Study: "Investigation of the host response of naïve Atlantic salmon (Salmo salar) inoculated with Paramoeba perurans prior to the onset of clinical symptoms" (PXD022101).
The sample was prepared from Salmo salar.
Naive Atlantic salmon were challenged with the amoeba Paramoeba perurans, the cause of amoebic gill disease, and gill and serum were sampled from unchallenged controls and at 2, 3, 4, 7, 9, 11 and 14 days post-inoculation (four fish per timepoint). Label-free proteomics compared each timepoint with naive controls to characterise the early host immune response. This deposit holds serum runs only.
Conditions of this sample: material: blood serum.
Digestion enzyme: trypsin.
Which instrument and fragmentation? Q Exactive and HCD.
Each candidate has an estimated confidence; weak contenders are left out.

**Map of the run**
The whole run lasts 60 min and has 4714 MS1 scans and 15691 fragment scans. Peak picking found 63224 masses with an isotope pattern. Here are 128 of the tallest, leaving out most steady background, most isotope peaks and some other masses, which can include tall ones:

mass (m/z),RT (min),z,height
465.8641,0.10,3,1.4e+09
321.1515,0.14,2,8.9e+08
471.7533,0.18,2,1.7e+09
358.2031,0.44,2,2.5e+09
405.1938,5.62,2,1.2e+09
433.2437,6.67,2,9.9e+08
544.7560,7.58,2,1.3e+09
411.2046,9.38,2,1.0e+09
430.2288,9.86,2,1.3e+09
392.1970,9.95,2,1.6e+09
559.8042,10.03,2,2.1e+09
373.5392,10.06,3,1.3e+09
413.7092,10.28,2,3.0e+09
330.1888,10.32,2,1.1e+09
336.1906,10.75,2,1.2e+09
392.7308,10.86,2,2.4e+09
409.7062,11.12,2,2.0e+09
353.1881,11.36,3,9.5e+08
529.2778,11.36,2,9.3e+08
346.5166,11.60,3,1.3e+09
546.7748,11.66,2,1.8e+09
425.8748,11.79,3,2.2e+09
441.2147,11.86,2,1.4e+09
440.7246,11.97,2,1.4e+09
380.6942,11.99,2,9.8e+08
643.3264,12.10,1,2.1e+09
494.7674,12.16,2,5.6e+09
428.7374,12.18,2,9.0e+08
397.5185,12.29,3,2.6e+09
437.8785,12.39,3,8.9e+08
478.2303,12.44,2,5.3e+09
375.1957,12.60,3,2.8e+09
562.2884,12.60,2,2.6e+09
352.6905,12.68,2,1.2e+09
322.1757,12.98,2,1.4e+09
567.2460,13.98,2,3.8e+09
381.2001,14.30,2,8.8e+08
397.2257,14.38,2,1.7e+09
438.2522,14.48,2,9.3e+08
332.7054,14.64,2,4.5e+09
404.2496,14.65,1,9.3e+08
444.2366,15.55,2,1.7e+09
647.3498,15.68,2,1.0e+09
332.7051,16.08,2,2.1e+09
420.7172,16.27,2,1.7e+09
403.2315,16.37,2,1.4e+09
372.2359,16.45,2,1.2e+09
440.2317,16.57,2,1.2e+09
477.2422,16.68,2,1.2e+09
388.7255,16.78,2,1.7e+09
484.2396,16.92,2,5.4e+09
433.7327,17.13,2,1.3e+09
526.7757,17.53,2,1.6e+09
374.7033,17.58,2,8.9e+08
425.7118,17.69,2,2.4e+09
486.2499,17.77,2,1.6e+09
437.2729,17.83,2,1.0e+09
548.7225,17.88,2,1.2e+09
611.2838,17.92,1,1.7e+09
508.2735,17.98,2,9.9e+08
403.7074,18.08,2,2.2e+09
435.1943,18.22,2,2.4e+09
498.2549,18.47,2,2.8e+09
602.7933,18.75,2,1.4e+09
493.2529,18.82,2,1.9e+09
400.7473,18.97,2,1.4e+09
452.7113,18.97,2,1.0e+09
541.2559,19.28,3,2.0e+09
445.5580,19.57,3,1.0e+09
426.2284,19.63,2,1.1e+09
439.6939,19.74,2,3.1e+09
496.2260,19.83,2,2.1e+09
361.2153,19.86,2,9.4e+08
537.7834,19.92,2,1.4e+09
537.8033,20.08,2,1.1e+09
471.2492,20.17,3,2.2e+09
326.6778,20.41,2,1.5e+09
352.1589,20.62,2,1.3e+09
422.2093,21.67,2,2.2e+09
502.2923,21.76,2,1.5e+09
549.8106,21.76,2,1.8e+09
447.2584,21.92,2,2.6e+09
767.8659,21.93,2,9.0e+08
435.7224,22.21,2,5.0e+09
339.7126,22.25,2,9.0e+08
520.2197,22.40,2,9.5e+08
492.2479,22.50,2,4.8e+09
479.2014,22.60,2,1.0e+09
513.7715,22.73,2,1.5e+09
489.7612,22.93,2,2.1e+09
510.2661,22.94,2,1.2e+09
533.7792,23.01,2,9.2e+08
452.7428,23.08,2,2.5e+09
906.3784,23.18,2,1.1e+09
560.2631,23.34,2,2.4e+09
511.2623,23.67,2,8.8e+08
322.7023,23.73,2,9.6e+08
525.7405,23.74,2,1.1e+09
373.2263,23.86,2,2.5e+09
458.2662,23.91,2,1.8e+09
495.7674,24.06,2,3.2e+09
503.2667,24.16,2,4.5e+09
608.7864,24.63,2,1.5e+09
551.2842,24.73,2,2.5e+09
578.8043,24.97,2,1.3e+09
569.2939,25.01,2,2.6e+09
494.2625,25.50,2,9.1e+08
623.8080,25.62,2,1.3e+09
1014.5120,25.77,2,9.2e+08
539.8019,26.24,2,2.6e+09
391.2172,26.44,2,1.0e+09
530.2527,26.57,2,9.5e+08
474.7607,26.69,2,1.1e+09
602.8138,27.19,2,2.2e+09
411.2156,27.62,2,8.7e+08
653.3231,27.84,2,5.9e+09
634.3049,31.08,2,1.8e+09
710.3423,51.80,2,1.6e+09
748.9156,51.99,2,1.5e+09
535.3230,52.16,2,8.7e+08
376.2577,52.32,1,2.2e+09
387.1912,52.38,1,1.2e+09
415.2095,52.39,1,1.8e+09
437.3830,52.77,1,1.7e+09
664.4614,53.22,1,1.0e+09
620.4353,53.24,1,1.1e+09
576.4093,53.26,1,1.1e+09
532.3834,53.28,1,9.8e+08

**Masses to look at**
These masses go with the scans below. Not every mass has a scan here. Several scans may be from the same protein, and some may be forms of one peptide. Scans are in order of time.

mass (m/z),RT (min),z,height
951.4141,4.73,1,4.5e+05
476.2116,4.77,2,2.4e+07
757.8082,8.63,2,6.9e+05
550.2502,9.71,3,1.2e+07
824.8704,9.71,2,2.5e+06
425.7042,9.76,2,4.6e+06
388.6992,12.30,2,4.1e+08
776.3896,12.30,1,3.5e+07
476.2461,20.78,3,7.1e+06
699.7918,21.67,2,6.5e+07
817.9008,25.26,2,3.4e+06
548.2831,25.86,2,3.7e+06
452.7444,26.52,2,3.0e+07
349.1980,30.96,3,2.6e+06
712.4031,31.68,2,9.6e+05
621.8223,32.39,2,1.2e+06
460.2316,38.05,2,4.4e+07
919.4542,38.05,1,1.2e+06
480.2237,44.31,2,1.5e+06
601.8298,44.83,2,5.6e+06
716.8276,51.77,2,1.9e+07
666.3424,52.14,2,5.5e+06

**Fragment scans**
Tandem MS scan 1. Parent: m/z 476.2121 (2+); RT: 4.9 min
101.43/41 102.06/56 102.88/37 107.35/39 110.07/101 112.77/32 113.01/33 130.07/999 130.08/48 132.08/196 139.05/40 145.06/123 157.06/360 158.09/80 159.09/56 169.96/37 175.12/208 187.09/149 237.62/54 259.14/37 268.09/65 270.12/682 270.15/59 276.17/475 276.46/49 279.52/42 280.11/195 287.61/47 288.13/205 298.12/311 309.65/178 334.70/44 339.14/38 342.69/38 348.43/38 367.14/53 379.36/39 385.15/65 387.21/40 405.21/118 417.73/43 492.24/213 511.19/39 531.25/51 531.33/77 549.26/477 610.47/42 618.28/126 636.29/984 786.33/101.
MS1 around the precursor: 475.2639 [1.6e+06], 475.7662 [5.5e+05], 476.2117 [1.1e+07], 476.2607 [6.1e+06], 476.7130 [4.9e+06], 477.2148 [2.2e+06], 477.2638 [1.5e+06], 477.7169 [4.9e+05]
Likeliest peptide: EWSGSETR
Match confidence: secure, 99%
Peak annotations:
* 102.06 = a1
* 145.06 = internal SG
* 158.09 = y1-NH3
* 159.09 = immonium W
* 175.12 = y1
* 237.62 = y4-H2O²⁺
* 259.14 = y2-NH3
* 276.17 = y2
* 288.13 = a2
* 298.12 = b2-H2O
* 309.65 = y6-H2O²⁺
* 385.15 = b3-H2O
* 405.21 = y3
* 492.24 = y4
* 531.25 = y5-H2O
* 549.26 = y5
* 618.28 = y6-H2O
* 636.29 = y6

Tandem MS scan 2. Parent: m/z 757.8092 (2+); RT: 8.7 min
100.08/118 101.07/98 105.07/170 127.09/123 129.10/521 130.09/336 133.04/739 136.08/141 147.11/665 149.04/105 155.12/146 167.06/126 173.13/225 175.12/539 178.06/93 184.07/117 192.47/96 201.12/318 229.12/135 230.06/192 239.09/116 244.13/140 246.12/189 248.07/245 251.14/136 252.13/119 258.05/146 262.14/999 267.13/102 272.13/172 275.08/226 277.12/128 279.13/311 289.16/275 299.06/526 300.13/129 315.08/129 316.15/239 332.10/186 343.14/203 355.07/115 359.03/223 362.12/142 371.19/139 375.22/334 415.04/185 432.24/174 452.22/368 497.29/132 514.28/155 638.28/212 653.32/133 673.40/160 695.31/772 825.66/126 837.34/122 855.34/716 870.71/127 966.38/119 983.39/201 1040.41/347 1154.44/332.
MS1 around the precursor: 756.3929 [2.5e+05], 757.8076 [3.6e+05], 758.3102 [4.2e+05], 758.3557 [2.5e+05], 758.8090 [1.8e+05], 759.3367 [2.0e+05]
Likeliest peptide: LSC[+57.0215]NGQC[+57.0215]GGEYNR
Match confidence: secure, 99%
Peak annotations:
* 101.07 = immonium Q
* 133.04 = immonium C(cam)
* 136.08 = immonium Y
* 173.13 = a2
* 175.12 = y1
* 201.12 = b2
* 272.13 = y2-NH3
* 275.08 = internal C[+57.0215]GG
* 289.16 = y2
* 300.13 = internal NGQ
* 332.10 = internal C[+57.0215]NG
* 343.14 = b3-H2O
* 452.22 = y3
* 638.28 = y5
* 695.31 = y6
* 855.34 = y7
* 983.39 = y8
* 1040.41 = y9

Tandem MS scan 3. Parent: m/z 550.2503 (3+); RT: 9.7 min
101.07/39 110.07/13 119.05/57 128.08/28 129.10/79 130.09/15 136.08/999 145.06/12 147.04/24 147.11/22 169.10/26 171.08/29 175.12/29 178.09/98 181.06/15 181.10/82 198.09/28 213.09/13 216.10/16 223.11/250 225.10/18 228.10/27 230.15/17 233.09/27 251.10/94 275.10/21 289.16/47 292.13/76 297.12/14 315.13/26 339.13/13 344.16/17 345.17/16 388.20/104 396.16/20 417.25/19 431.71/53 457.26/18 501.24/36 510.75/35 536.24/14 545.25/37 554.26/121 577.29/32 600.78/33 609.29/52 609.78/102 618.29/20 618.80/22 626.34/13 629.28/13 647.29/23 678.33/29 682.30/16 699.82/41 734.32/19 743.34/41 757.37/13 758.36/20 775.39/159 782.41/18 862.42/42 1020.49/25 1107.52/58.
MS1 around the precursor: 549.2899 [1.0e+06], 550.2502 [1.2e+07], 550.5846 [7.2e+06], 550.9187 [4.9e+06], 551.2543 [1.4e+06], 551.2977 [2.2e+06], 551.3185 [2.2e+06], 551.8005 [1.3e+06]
Likeliest peptide: YSYQSGTSPTC[+57.0215]NRK
Match confidence: secure, 99%
Peak annotations:
* 101.07 = immonium Q
* 129.10 = y1-H2O
* 130.09 = y1-NH3
* 136.08 = immonium Y
* 145.06 = internal SG
* 147.11 = y1
* 198.09 = internal QS-H2O
* 216.10 = internal QS
* 223.11 = a2
* 233.09 = b2-H2O
* 251.10 = b2
* 292.13 = internal YQ
* 388.20 = y6²⁺
* 396.16 = b3-H2O
* 417.25 = y3
* 431.71 = y7²⁺
* 510.75 = y9²⁺
* 545.25 = y10-H2O²⁺
* 554.26 = y10²⁺
* 577.29 = y4
* 609.29 = y11-H2O²⁺
* 609.78 = y11-NH3²⁺
* 618.29 = y11²⁺
* 618.80 = y11²⁺ M+1
* 629.28 = internal PTC[+57.0215]NR
* 678.33 = y5
* 699.82 = y12²⁺
* 743.34 = y13²⁺
* 757.37 = y6-H2O
* 758.36 = y6-NH3
* 775.39 = y6
* 862.42 = y7
* 1020.49 = y9
* 1107.52 = y10

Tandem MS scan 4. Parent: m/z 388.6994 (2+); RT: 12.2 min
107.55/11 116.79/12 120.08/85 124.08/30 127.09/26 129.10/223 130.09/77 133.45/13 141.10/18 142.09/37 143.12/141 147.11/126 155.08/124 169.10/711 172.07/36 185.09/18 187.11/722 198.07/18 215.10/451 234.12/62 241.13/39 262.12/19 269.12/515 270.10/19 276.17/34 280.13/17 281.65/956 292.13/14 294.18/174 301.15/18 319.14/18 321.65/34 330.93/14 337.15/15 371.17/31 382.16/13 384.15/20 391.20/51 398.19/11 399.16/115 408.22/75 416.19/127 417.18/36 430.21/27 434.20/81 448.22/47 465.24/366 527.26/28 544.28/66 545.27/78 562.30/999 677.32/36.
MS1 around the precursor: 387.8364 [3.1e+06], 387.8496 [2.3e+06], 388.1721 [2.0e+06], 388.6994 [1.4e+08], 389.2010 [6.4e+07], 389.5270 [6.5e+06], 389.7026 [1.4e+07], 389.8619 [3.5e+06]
Likeliest peptide: VDPGNFK
Match confidence: secure, 99%
Peak annotations:
* 120.08 = immonium F
* 127.09 = internal PG-CO
* 129.10 = y1-H2O
* 130.09 = y1-NH3
* 147.11 = y1
* 155.08 = internal PG
* 172.07 = internal GN
* 187.11 = a2
* 215.10 = b2
* 234.12 = internal NF-CO
* 262.12 = internal NF
* 269.12 = internal PGN
* 276.17 = y2-H2O
* 281.65 = y5²⁺
* 294.18 = y2
* 319.14 = internal GNF
* 384.15 = internal DPGN
* 391.20 = y3-NH3
* 408.22 = y3
* 416.19 = internal PGNF
* 448.22 = y4-NH3
* 465.24 = y4
* 545.27 = y5-NH3
* 562.30 = y5
* 677.32 = y6

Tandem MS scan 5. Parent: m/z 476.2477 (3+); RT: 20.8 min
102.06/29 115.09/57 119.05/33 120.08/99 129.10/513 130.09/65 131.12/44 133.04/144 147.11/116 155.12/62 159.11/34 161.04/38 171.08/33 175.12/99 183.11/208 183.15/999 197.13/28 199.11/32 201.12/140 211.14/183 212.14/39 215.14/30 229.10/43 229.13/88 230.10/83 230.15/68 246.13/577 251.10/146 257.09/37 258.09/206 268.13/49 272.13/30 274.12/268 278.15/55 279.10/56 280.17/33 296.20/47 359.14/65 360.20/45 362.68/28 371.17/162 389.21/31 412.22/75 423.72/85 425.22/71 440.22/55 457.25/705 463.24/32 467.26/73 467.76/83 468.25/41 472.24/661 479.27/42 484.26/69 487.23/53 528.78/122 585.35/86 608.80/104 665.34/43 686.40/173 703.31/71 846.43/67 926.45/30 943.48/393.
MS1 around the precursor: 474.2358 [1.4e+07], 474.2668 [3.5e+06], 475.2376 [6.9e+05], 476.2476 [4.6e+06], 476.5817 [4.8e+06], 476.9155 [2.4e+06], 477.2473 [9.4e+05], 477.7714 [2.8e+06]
Likeliest peptide: PIC[+57.0215]LPC[+57.0215]TKPANR
Match confidence: secure, 99%
Peak annotations:
* 133.04 = immonium C(cam)
* 175.12 = y1
* 183.15 = a2
* 211.14 = b2
* 229.13 = y4²⁺
* 230.10 = internal PC[+57.0215]-CO
* 230.15 = internal TK
* 246.13 = internal IC[+57.0215]-CO
* 258.09 = internal PC[+57.0215]
* 272.13 = y2-NH3
* 274.12 = internal IC[+57.0215]
* 359.14 = internal PC[+57.0215]T
* 360.20 = y3
* 371.17 = b3
* 423.72 = y7²⁺
* 440.22 = y4-NH3
* 457.25 = y4
* 463.24 = y8-H2O²⁺
* 472.24 = y8²⁺
* 484.26 = b4
* 487.23 = internal PC[+57.0215]TK
* 528.78 = y9²⁺
* 585.35 = y5
* 608.80 = y10²⁺
* 665.34 = y11²⁺
* 686.40 = y6
* 846.43 = y7
* 926.45 = y8-NH3
* 943.48 = y8

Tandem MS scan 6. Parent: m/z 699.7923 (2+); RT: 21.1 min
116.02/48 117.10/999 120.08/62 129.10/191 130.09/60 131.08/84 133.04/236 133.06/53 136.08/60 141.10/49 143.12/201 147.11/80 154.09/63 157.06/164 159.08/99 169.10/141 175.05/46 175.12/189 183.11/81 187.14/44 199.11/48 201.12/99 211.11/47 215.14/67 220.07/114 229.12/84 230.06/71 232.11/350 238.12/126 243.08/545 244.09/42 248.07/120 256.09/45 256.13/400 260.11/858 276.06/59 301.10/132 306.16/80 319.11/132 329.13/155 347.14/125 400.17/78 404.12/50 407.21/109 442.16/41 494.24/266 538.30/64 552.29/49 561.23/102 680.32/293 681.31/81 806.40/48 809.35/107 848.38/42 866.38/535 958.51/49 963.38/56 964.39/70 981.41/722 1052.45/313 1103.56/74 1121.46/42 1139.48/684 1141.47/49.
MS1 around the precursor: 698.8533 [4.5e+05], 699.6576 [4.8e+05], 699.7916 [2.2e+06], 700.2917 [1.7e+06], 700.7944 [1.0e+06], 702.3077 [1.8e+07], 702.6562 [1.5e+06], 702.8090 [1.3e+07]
Likeliest peptide: VC[+57.0215]SADGEWSTMR
Match confidence: secure, 99%
Peak annotations:
* 131.08 = internal SA-CO
* 133.04 = immonium C(cam)
* 159.08 = internal SA
* 175.12 = y1
* 220.07 = internal C[+57.0215]S-CO
* 230.06 = internal C[+57.0215]S-H2O
* 232.11 = a2
* 244.09 = internal ADG
* 248.07 = internal C[+57.0215]S
* 260.11 = b2
* 301.10 = internal C[+57.0215]SA-H2O
* 306.16 = y2
* 319.11 = internal C[+57.0215]SA
* 329.13 = b3-H2O
* 347.14 = b3
* 400.17 = b4-H2O
* 407.21 = y3
* 494.24 = y4
* 561.23 = y10-H2O²⁺
* 680.32 = y5
* 809.35 = y6
* 848.38 = y7-H2O
* 866.38 = y7
* 964.39 = y8-NH3
* 981.41 = y8
* 1052.45 = y9
* 1121.46 = y10-H2O
* 1139.48 = y10

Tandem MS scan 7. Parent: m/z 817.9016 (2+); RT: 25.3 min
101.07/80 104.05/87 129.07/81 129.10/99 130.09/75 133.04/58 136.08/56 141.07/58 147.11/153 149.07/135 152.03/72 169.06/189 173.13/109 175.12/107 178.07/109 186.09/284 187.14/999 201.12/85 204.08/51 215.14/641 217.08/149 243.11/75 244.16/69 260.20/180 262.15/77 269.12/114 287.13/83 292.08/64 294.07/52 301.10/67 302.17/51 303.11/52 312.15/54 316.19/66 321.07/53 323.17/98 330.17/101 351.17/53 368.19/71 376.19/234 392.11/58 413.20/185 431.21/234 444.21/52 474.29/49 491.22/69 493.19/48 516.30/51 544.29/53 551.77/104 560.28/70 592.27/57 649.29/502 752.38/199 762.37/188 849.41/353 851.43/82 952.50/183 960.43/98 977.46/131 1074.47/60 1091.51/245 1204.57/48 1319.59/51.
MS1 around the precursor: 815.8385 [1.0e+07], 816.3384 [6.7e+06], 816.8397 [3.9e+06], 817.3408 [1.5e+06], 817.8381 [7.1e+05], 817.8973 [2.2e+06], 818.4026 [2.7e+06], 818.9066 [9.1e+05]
Likeliest peptide: TLTDINQSLGTDNSR
Match confidence: secure, 99%
Peak annotations:
* 101.07 = immonium Q
* 173.13 = internal SL-CO
* 175.12 = y1
* 187.14 = a2
* 201.12 = internal SL
* 215.14 = b2
* 217.08 = internal TD
* 243.11 = internal NQ
* 262.15 = y2
* 312.15 = internal LTD-H2O
* 316.19 = b3
* 330.17 = internal LTD
* 376.19 = y3
* 413.20 = b4-H2O
* 431.21 = b4
* 444.21 = internal TDIN
* 491.22 = y4
* 516.30 = a5
* 544.29 = b5
* 592.27 = y5
* 649.29 = y6
* 762.37 = y7
* 849.41 = y8
* 960.43 = y9-NH3
* 977.46 = y9
* 1074.47 = y10-NH3
* 1091.51 = y10
* 1204.57 = y11

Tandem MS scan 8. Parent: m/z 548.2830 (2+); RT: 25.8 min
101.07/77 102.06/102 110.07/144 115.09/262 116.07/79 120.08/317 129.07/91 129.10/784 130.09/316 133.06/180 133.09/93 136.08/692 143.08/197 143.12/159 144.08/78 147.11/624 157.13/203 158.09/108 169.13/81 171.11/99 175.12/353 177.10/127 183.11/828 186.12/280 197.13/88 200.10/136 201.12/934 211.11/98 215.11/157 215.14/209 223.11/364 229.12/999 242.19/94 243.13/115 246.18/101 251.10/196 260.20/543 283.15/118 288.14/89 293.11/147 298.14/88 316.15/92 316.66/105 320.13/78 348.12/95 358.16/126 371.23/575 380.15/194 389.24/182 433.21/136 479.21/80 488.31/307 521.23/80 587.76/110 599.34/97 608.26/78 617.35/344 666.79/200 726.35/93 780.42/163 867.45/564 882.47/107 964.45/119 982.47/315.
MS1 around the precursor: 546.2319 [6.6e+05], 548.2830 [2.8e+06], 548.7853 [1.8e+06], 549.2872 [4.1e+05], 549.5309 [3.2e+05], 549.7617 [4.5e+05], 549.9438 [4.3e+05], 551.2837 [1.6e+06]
Likeliest peptide: LDSYEVELK
Match confidence: secure, 99%
Peak annotations:
* 102.06 = immonium E
* 129.10 = y1-H2O
* 130.09 = y1-NH3
* 136.08 = immonium Y
* 147.11 = y1
* 201.12 = a2
* 211.11 = b2-H2O
* 215.14 = internal EL-CO
* 223.11 = internal SY-CO
* 229.12 = b2
* 242.19 = y2-H2O
* 243.13 = internal EL
* 251.10 = internal SY
* 260.20 = y2
* 293.11 = internal YE
* 298.14 = b3-H2O
* 316.15 = b3
* 358.16 = internal EVE
* 371.23 = y3-H2O
* 380.15 = internal SYE
* 389.24 = y3
* 479.21 = b4
* 488.31 = y4
* 521.23 = internal YEVE
* 599.34 = y5-H2O
* 608.26 = b5
* 617.35 = y5
* 780.42 = y6
* 867.45 = y7
* 982.47 = y8

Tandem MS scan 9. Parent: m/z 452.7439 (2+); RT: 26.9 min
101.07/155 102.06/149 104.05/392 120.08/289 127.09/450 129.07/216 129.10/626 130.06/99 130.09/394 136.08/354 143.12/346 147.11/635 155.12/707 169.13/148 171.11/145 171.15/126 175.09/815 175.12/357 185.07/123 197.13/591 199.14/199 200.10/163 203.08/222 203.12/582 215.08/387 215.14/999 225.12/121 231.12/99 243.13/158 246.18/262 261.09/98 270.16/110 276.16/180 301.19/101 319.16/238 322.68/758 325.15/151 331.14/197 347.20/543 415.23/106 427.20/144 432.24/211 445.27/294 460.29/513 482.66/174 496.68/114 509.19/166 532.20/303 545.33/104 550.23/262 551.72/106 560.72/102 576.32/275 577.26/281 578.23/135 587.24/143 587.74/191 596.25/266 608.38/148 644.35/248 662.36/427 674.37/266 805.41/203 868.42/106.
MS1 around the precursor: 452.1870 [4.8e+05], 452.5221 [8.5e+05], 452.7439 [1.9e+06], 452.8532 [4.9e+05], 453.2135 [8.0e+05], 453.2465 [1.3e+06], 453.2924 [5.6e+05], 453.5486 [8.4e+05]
Likeliest peptide: VMELLGDK
Match confidence: secure, 99%
Peak annotations:
* 102.06 = immonium E
* 104.05 = immonium M
* 129.10 = y1-H2O
* 130.09 = y1-NH3
* 147.11 = y1
* 203.12 = a2
* 231.12 = b2
* 319.16 = y3
* 432.24 = y4
* 545.33 = y5
* 674.37 = y6
* 805.41 = y7

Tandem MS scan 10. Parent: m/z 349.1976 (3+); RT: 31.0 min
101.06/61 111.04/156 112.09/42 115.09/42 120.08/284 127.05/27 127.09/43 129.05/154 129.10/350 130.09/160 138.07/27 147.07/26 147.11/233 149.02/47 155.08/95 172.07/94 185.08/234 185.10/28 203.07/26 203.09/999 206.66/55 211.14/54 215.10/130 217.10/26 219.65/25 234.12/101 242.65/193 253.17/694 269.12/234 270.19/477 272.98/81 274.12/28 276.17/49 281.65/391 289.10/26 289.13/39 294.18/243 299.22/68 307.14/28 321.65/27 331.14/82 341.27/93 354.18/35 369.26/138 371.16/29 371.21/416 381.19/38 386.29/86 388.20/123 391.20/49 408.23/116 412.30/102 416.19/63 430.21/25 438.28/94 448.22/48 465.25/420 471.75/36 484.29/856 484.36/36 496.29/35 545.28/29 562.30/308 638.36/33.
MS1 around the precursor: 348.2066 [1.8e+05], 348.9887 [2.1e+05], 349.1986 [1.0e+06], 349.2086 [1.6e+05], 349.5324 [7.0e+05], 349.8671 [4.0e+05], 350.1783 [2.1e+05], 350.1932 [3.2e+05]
Against scan 4, the neutral mass is about 269.19 Da heavier. Shared peaks include that scan's y1, y2, y3, y4, y5 and y5²⁺. Moved by the same mass: that scan's b2 to 484.29 (b4 here).
Likeliest peptide: LRVDPGNFK
Match confidence: secure, 99%
Peak annotations:
* 112.09 = immonium R-NH3
* 120.08 = immonium F
* 127.09 = b2-NH3²⁺
* 129.10 = y1-H2O
* 130.09 = y1-NH3
* 147.11 = y1
* 155.08 = internal PG
* 172.07 = internal GN
* 215.10 = internal VD
* 242.65 = b4²⁺
* 253.17 = b2-NH3
* 269.12 = internal PGN
* 270.19 = b2
* 276.17 = y2-H2O
* 281.65 = y5²⁺
* 294.18 = y2
* 341.27 = a3
* 369.26 = b3
* 371.21 = internal RVD
* 391.20 = y3-NH3
* 408.23 = y3
* 416.19 = internal PGNF
* 448.22 = y4-NH3
* 465.25 = y4
* 484.29 = b4
* 545.28 = y5-NH3
* 562.30 = y5
* 638.36 = b6

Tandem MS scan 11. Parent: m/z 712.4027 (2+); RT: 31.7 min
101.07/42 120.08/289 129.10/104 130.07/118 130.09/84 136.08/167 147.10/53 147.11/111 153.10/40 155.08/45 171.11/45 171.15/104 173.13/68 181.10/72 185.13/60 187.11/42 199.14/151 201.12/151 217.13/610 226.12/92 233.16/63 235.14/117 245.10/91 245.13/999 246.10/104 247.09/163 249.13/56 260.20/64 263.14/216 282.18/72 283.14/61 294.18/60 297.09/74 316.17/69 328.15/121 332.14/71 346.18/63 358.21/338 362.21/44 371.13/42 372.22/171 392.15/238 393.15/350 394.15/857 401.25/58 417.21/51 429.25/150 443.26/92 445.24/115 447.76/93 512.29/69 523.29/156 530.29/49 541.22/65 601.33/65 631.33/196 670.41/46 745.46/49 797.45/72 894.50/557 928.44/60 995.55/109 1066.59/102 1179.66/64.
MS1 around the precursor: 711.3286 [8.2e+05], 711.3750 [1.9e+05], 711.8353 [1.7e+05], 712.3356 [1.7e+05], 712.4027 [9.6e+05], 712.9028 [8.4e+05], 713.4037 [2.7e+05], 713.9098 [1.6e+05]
Likeliest peptide: PFIATPPVSAAPQK
Match confidence: secure, 99%
Peak annotations:
* 101.07 = immonium Q
* 120.08 = immonium F
* 129.10 = y1-H2O
* 130.09 = y1-NH3
* 147.11 = y1
* 185.13 = internal IA
* 187.11 = internal VS
* 217.13 = a2
* 226.12 = internal PQ
* 245.13 = b2
* 294.18 = internal PPV
* 358.21 = b3
* 372.22 = y3
* 401.25 = a4
* 429.25 = b4
* 443.26 = y4
* 447.76 = y9²⁺
* 512.29 = b5-H2O
* 523.29 = internal PPVSAA
* 530.29 = b5
* 601.33 = y6
* 797.45 = y8
* 894.50 = y9
* 995.55 = y10
* 1066.59 = y11
* 1179.66 = y12

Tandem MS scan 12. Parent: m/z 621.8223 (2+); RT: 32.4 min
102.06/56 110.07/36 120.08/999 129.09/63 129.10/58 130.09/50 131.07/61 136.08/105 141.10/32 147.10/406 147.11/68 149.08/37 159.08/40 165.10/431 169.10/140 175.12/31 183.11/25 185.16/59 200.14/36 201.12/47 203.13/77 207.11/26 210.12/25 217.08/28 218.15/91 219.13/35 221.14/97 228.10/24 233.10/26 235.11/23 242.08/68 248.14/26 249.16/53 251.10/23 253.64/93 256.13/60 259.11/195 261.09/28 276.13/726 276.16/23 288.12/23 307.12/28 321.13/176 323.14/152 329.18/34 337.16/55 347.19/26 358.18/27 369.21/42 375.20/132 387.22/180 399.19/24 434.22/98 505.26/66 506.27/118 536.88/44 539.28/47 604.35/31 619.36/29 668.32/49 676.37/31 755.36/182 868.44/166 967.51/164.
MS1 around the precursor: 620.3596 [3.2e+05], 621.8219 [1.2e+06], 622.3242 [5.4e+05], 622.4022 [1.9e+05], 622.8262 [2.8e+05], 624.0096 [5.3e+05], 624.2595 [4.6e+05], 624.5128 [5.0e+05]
Likeliest peptide: FQVISYASQ[+0.9840]AK
Match confidence: secure, 99%
Peak annotations:
* 120.08 = immonium F
* 129.10 = y1-H2O
* 130.09 = y1-NH3
* 136.08 = immonium Y
* 147.11 = y1
* 159.08 = internal AS
* 200.14 = y2-H2O
* 201.12 = y2-NH3
* 207.11 = internal YA-CO
* 217.08 = internal SQ[+0.9840]
* 218.15 = y2
* 235.11 = internal YA
* 248.14 = a2
* 251.10 = internal SY
* 259.11 = b2-NH3
* 276.13 = b2
* 288.12 = internal ASQ[+0.9840]
* 329.18 = y3-H2O
* 347.19 = y3
* 358.18 = b3-NH3
* 375.20 = b3
* 434.22 = y4
* 505.26 = y5
* 539.28 = y10-H2O²⁺
* 668.32 = y6
* 755.36 = y7
* 868.44 = y8
* 967.51 = y9

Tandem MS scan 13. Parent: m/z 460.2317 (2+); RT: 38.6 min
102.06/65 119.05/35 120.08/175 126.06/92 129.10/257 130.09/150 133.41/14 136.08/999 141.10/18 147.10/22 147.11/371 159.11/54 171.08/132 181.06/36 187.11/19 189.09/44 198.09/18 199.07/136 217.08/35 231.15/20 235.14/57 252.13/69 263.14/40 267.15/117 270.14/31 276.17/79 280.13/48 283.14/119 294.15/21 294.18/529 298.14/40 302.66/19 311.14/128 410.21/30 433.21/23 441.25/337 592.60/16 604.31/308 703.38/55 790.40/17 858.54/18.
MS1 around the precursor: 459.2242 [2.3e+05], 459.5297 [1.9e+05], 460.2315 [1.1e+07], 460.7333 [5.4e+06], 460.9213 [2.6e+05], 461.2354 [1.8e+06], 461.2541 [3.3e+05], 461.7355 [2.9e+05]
Likeliest peptide: ESVYFFK
Match confidence: secure, 99%
Peak annotations:
* 102.06 = a1
* 120.08 = immonium F
* 129.10 = y1-H2O
* 130.09 = y1-NH3
* 136.08 = immonium Y
* 147.11 = y1
* 159.11 = internal SV-CO
* 187.11 = internal SV
* 189.09 = a2
* 199.07 = b2-H2O
* 217.08 = b2
* 235.14 = internal VY-CO
* 263.14 = internal VY
* 276.17 = y2-H2O
* 283.14 = internal YF-CO
* 294.15 = y4-NH3²⁺
* 294.18 = y2
* 298.14 = b3-H2O
* 302.66 = y4²⁺
* 311.14 = internal YF
* 410.21 = internal VYF
* 441.25 = y3
* 604.31 = y4
* 703.38 = y5

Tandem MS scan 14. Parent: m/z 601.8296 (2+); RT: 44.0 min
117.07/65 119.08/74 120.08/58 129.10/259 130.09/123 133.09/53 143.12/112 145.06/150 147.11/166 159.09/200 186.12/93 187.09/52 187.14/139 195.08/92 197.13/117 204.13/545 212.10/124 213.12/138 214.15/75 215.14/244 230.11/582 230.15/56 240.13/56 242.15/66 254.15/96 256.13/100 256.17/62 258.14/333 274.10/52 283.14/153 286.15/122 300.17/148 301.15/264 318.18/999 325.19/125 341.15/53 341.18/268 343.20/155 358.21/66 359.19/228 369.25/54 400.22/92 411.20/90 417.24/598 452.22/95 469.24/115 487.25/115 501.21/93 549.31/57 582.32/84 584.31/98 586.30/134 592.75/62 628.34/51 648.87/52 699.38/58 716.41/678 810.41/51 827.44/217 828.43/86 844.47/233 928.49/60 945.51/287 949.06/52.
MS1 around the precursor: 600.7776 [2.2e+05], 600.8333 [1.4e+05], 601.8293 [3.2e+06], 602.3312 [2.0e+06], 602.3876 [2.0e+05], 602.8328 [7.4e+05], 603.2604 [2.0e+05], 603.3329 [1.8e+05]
Likeliest peptide: SGLTQLWVNGK
Match confidence: secure, 99%
Peak annotations:
* 117.07 = a2
* 129.10 = y1-H2O
* 130.09 = y1-NH3
* 145.06 = b2
* 147.11 = y1
* 159.09 = immonium W
* 186.12 = y2-H2O
* 187.14 = internal LT-CO
* 197.13 = internal LT-H2O
* 204.13 = y2
* 212.10 = internal TQ-H2O
* 214.15 = internal QL-CO
* 215.14 = internal LT
* 230.11 = internal TQ
* 230.15 = a3
* 240.13 = b3-H2O
* 242.15 = internal QL
* 258.14 = b3
* 286.15 = internal WV
* 300.17 = internal LW
* 301.15 = y3-NH3
* 318.18 = y3
* 325.19 = internal LTQ-H2O
* 341.18 = b4-H2O
* 343.20 = internal LTQ
* 359.19 = b4
* 400.22 = y4-NH3
* 417.24 = y4
* 469.24 = b5-H2O
* 487.25 = b5
* 549.31 = y10-H2O²⁺
* 582.32 = b6-H2O
* 586.30 = y5-NH3
* 699.38 = y6-NH3
* 716.41 = y6
* 827.44 = y7-NH3
* 844.47 = y7
* 928.49 = y8-NH3
* 945.51 = y8

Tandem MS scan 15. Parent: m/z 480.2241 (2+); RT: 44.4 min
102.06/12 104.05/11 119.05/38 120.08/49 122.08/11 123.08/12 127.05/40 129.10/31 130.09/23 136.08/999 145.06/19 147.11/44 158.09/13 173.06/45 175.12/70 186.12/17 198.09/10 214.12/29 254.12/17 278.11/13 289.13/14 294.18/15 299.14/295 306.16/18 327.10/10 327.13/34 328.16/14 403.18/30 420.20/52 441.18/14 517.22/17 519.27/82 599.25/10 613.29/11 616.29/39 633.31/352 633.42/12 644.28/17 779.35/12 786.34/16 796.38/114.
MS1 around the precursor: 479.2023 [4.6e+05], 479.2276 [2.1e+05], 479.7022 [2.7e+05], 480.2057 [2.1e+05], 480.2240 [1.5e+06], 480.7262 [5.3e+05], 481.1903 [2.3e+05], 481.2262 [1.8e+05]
Likeliest peptide: YYNVNMR
Match confidence: secure, 99%
Peak annotations:
* 104.05 = immonium M
* 136.08 = immonium Y
* 158.09 = y1-NH3
* 175.12 = y1
* 186.12 = internal NV-CO
* 214.12 = internal NV
* 278.11 = internal YN
* 289.13 = y2-NH3
* 299.14 = a2
* 306.16 = y2
* 327.13 = b2
* 328.16 = internal NVN
* 403.18 = y3-NH3
* 420.20 = y3
* 441.18 = b3
* 519.27 = y4
* 616.29 = y5-NH3
* 633.31 = y5
* 779.35 = y6-NH3
* 796.38 = y6

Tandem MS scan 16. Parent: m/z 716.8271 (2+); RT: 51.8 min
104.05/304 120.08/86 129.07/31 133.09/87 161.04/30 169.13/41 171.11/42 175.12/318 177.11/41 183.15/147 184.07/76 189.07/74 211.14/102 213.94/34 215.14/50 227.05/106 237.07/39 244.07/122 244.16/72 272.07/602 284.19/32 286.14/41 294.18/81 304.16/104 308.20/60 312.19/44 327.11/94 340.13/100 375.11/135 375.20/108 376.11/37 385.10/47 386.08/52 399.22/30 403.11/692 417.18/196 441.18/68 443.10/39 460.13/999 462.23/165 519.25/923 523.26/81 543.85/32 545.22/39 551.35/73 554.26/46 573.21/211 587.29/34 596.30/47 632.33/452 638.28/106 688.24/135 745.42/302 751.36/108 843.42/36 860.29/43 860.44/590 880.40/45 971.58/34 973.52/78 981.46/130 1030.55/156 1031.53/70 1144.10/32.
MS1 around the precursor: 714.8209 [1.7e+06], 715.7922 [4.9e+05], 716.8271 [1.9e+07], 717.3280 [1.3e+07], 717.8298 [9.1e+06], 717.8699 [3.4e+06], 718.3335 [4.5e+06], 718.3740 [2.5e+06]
Likeliest peptide: C[+57.0215]Q[-17.0265]MGLDLLGSAER
Match confidence: favoured, 75%
Peak annotations:
* 104.05 = immonium M
* 171.11 = internal GL
* 175.12 = y1
* 189.07 = internal MG
* 244.07 = a2
* 272.07 = b2
* 284.19 = internal LLG
* 286.14 = internal GLD
* 304.16 = y2
* 375.11 = a3
* 375.20 = y3
* 385.10 = b3-H2O
* 386.08 = b3-NH3
* 399.22 = internal GLDL
* 403.11 = b3
* 417.18 = internal MGLD
* 443.10 = b4-NH3
* 460.13 = b4
* 462.23 = y4
* 519.25 = y5
* 545.22 = a5
* 573.21 = b5
* 632.33 = y6
* 688.24 = b6
* 745.42 = y7
* 843.42 = y8-NH3
* 860.44 = y8
* 973.52 = y9
* 1030.55 = y10

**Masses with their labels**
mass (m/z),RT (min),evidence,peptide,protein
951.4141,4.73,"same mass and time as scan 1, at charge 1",EWSGSETR,C3/C5 convertase (A0A1S3NRD5)
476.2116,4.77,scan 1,EWSGSETR,C3/C5 convertase (A0A1S3NRD5)
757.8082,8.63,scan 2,LSC[+57.0215]NGQC[+57.0215]GGEYNR,Proteoglycan 4 isoform X1 (A0A1S3PA95)
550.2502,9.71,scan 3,YSYQSGTSPTC[+57.0215]NRK,Proteoglycan 4 isoform X1 (A0A1S3PA95)
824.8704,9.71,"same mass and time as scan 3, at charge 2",YSYQSGTSPTC[+57.0215]NRK,Proteoglycan 4 isoform X1 (A0A1S3PA95)
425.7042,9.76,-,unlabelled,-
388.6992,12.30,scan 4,VDPGNFK,hba (or a close relative)
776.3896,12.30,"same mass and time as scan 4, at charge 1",VDPGNFK,hba (or a close relative)
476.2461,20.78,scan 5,PIC[+57.0215]LPC[+57.0215]TKPANR,C3/C5 convertase (A0A1S3NRD5)
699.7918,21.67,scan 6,VC[+57.0215]SADGEWSTMR,C3/C5 convertase (A0A1S3NRD5)
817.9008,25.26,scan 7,TLTDINQSLGTDNSR,Proteoglycan 4 isoform X1 (A0A1S3PA95)
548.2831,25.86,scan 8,LDSYEVELK,C3/C5 convertase (A0A1S3NRD5)
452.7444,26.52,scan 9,VMELLGDK,Apolipoprotein M (A0A1S3M8M8)
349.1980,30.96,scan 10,LRVDPGNFK,hba (or a close relative)
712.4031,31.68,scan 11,PFIATPPVSAAPQK,Proteoglycan 4 isoform X1 (A0A1S3PA95)
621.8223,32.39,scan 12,FQVISYASQ[+0.9840]AK,C3/C5 convertase (A0A1S3NRD5)
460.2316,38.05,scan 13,ESVYFFK,Proteoglycan 4 isoform X1 (A0A1S3PA95)
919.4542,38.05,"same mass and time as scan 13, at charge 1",ESVYFFK,Proteoglycan 4 isoform X1 (A0A1S3PA95)
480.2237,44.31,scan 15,YYNVNMR,Proteoglycan 4 isoform X1 (A0A1S3PA95)
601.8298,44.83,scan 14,SGLTQLWVNGK,Pentraxin family member (P79905)
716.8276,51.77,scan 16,C[+57.0215]Q[-17.0265]MGLDLLGSAER (uncertain),"C3/C5 convertase (A0A1S3NRD5), if the peptide is right"
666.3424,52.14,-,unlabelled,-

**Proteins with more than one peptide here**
- Scans 1, 5, 6, 8 and 12: 5 peptides of C3/C5 convertase (si:ch1073-280e3.1, A0A1S3NRD5). These scans cover residues 99-110, 234-241, 324-343 and 633-644 of its 808 residues. Scan 16 may belong here too.
- Scans 2, 3, 7, 11, 13 and 15: 6 peptides of Proteoglycan 4 isoform X1 (LOC106584136, A0A1S3PA95). These scans cover residues 22-34, 487-501, 625-631, 639-652, 714-720 and 724-737 of its 756 residues.
- Scans 4 and 10: 2 peptides of Hemoglobin subunit alpha (hba, P11251). These scans cover residues 93-101 of its 143 residues.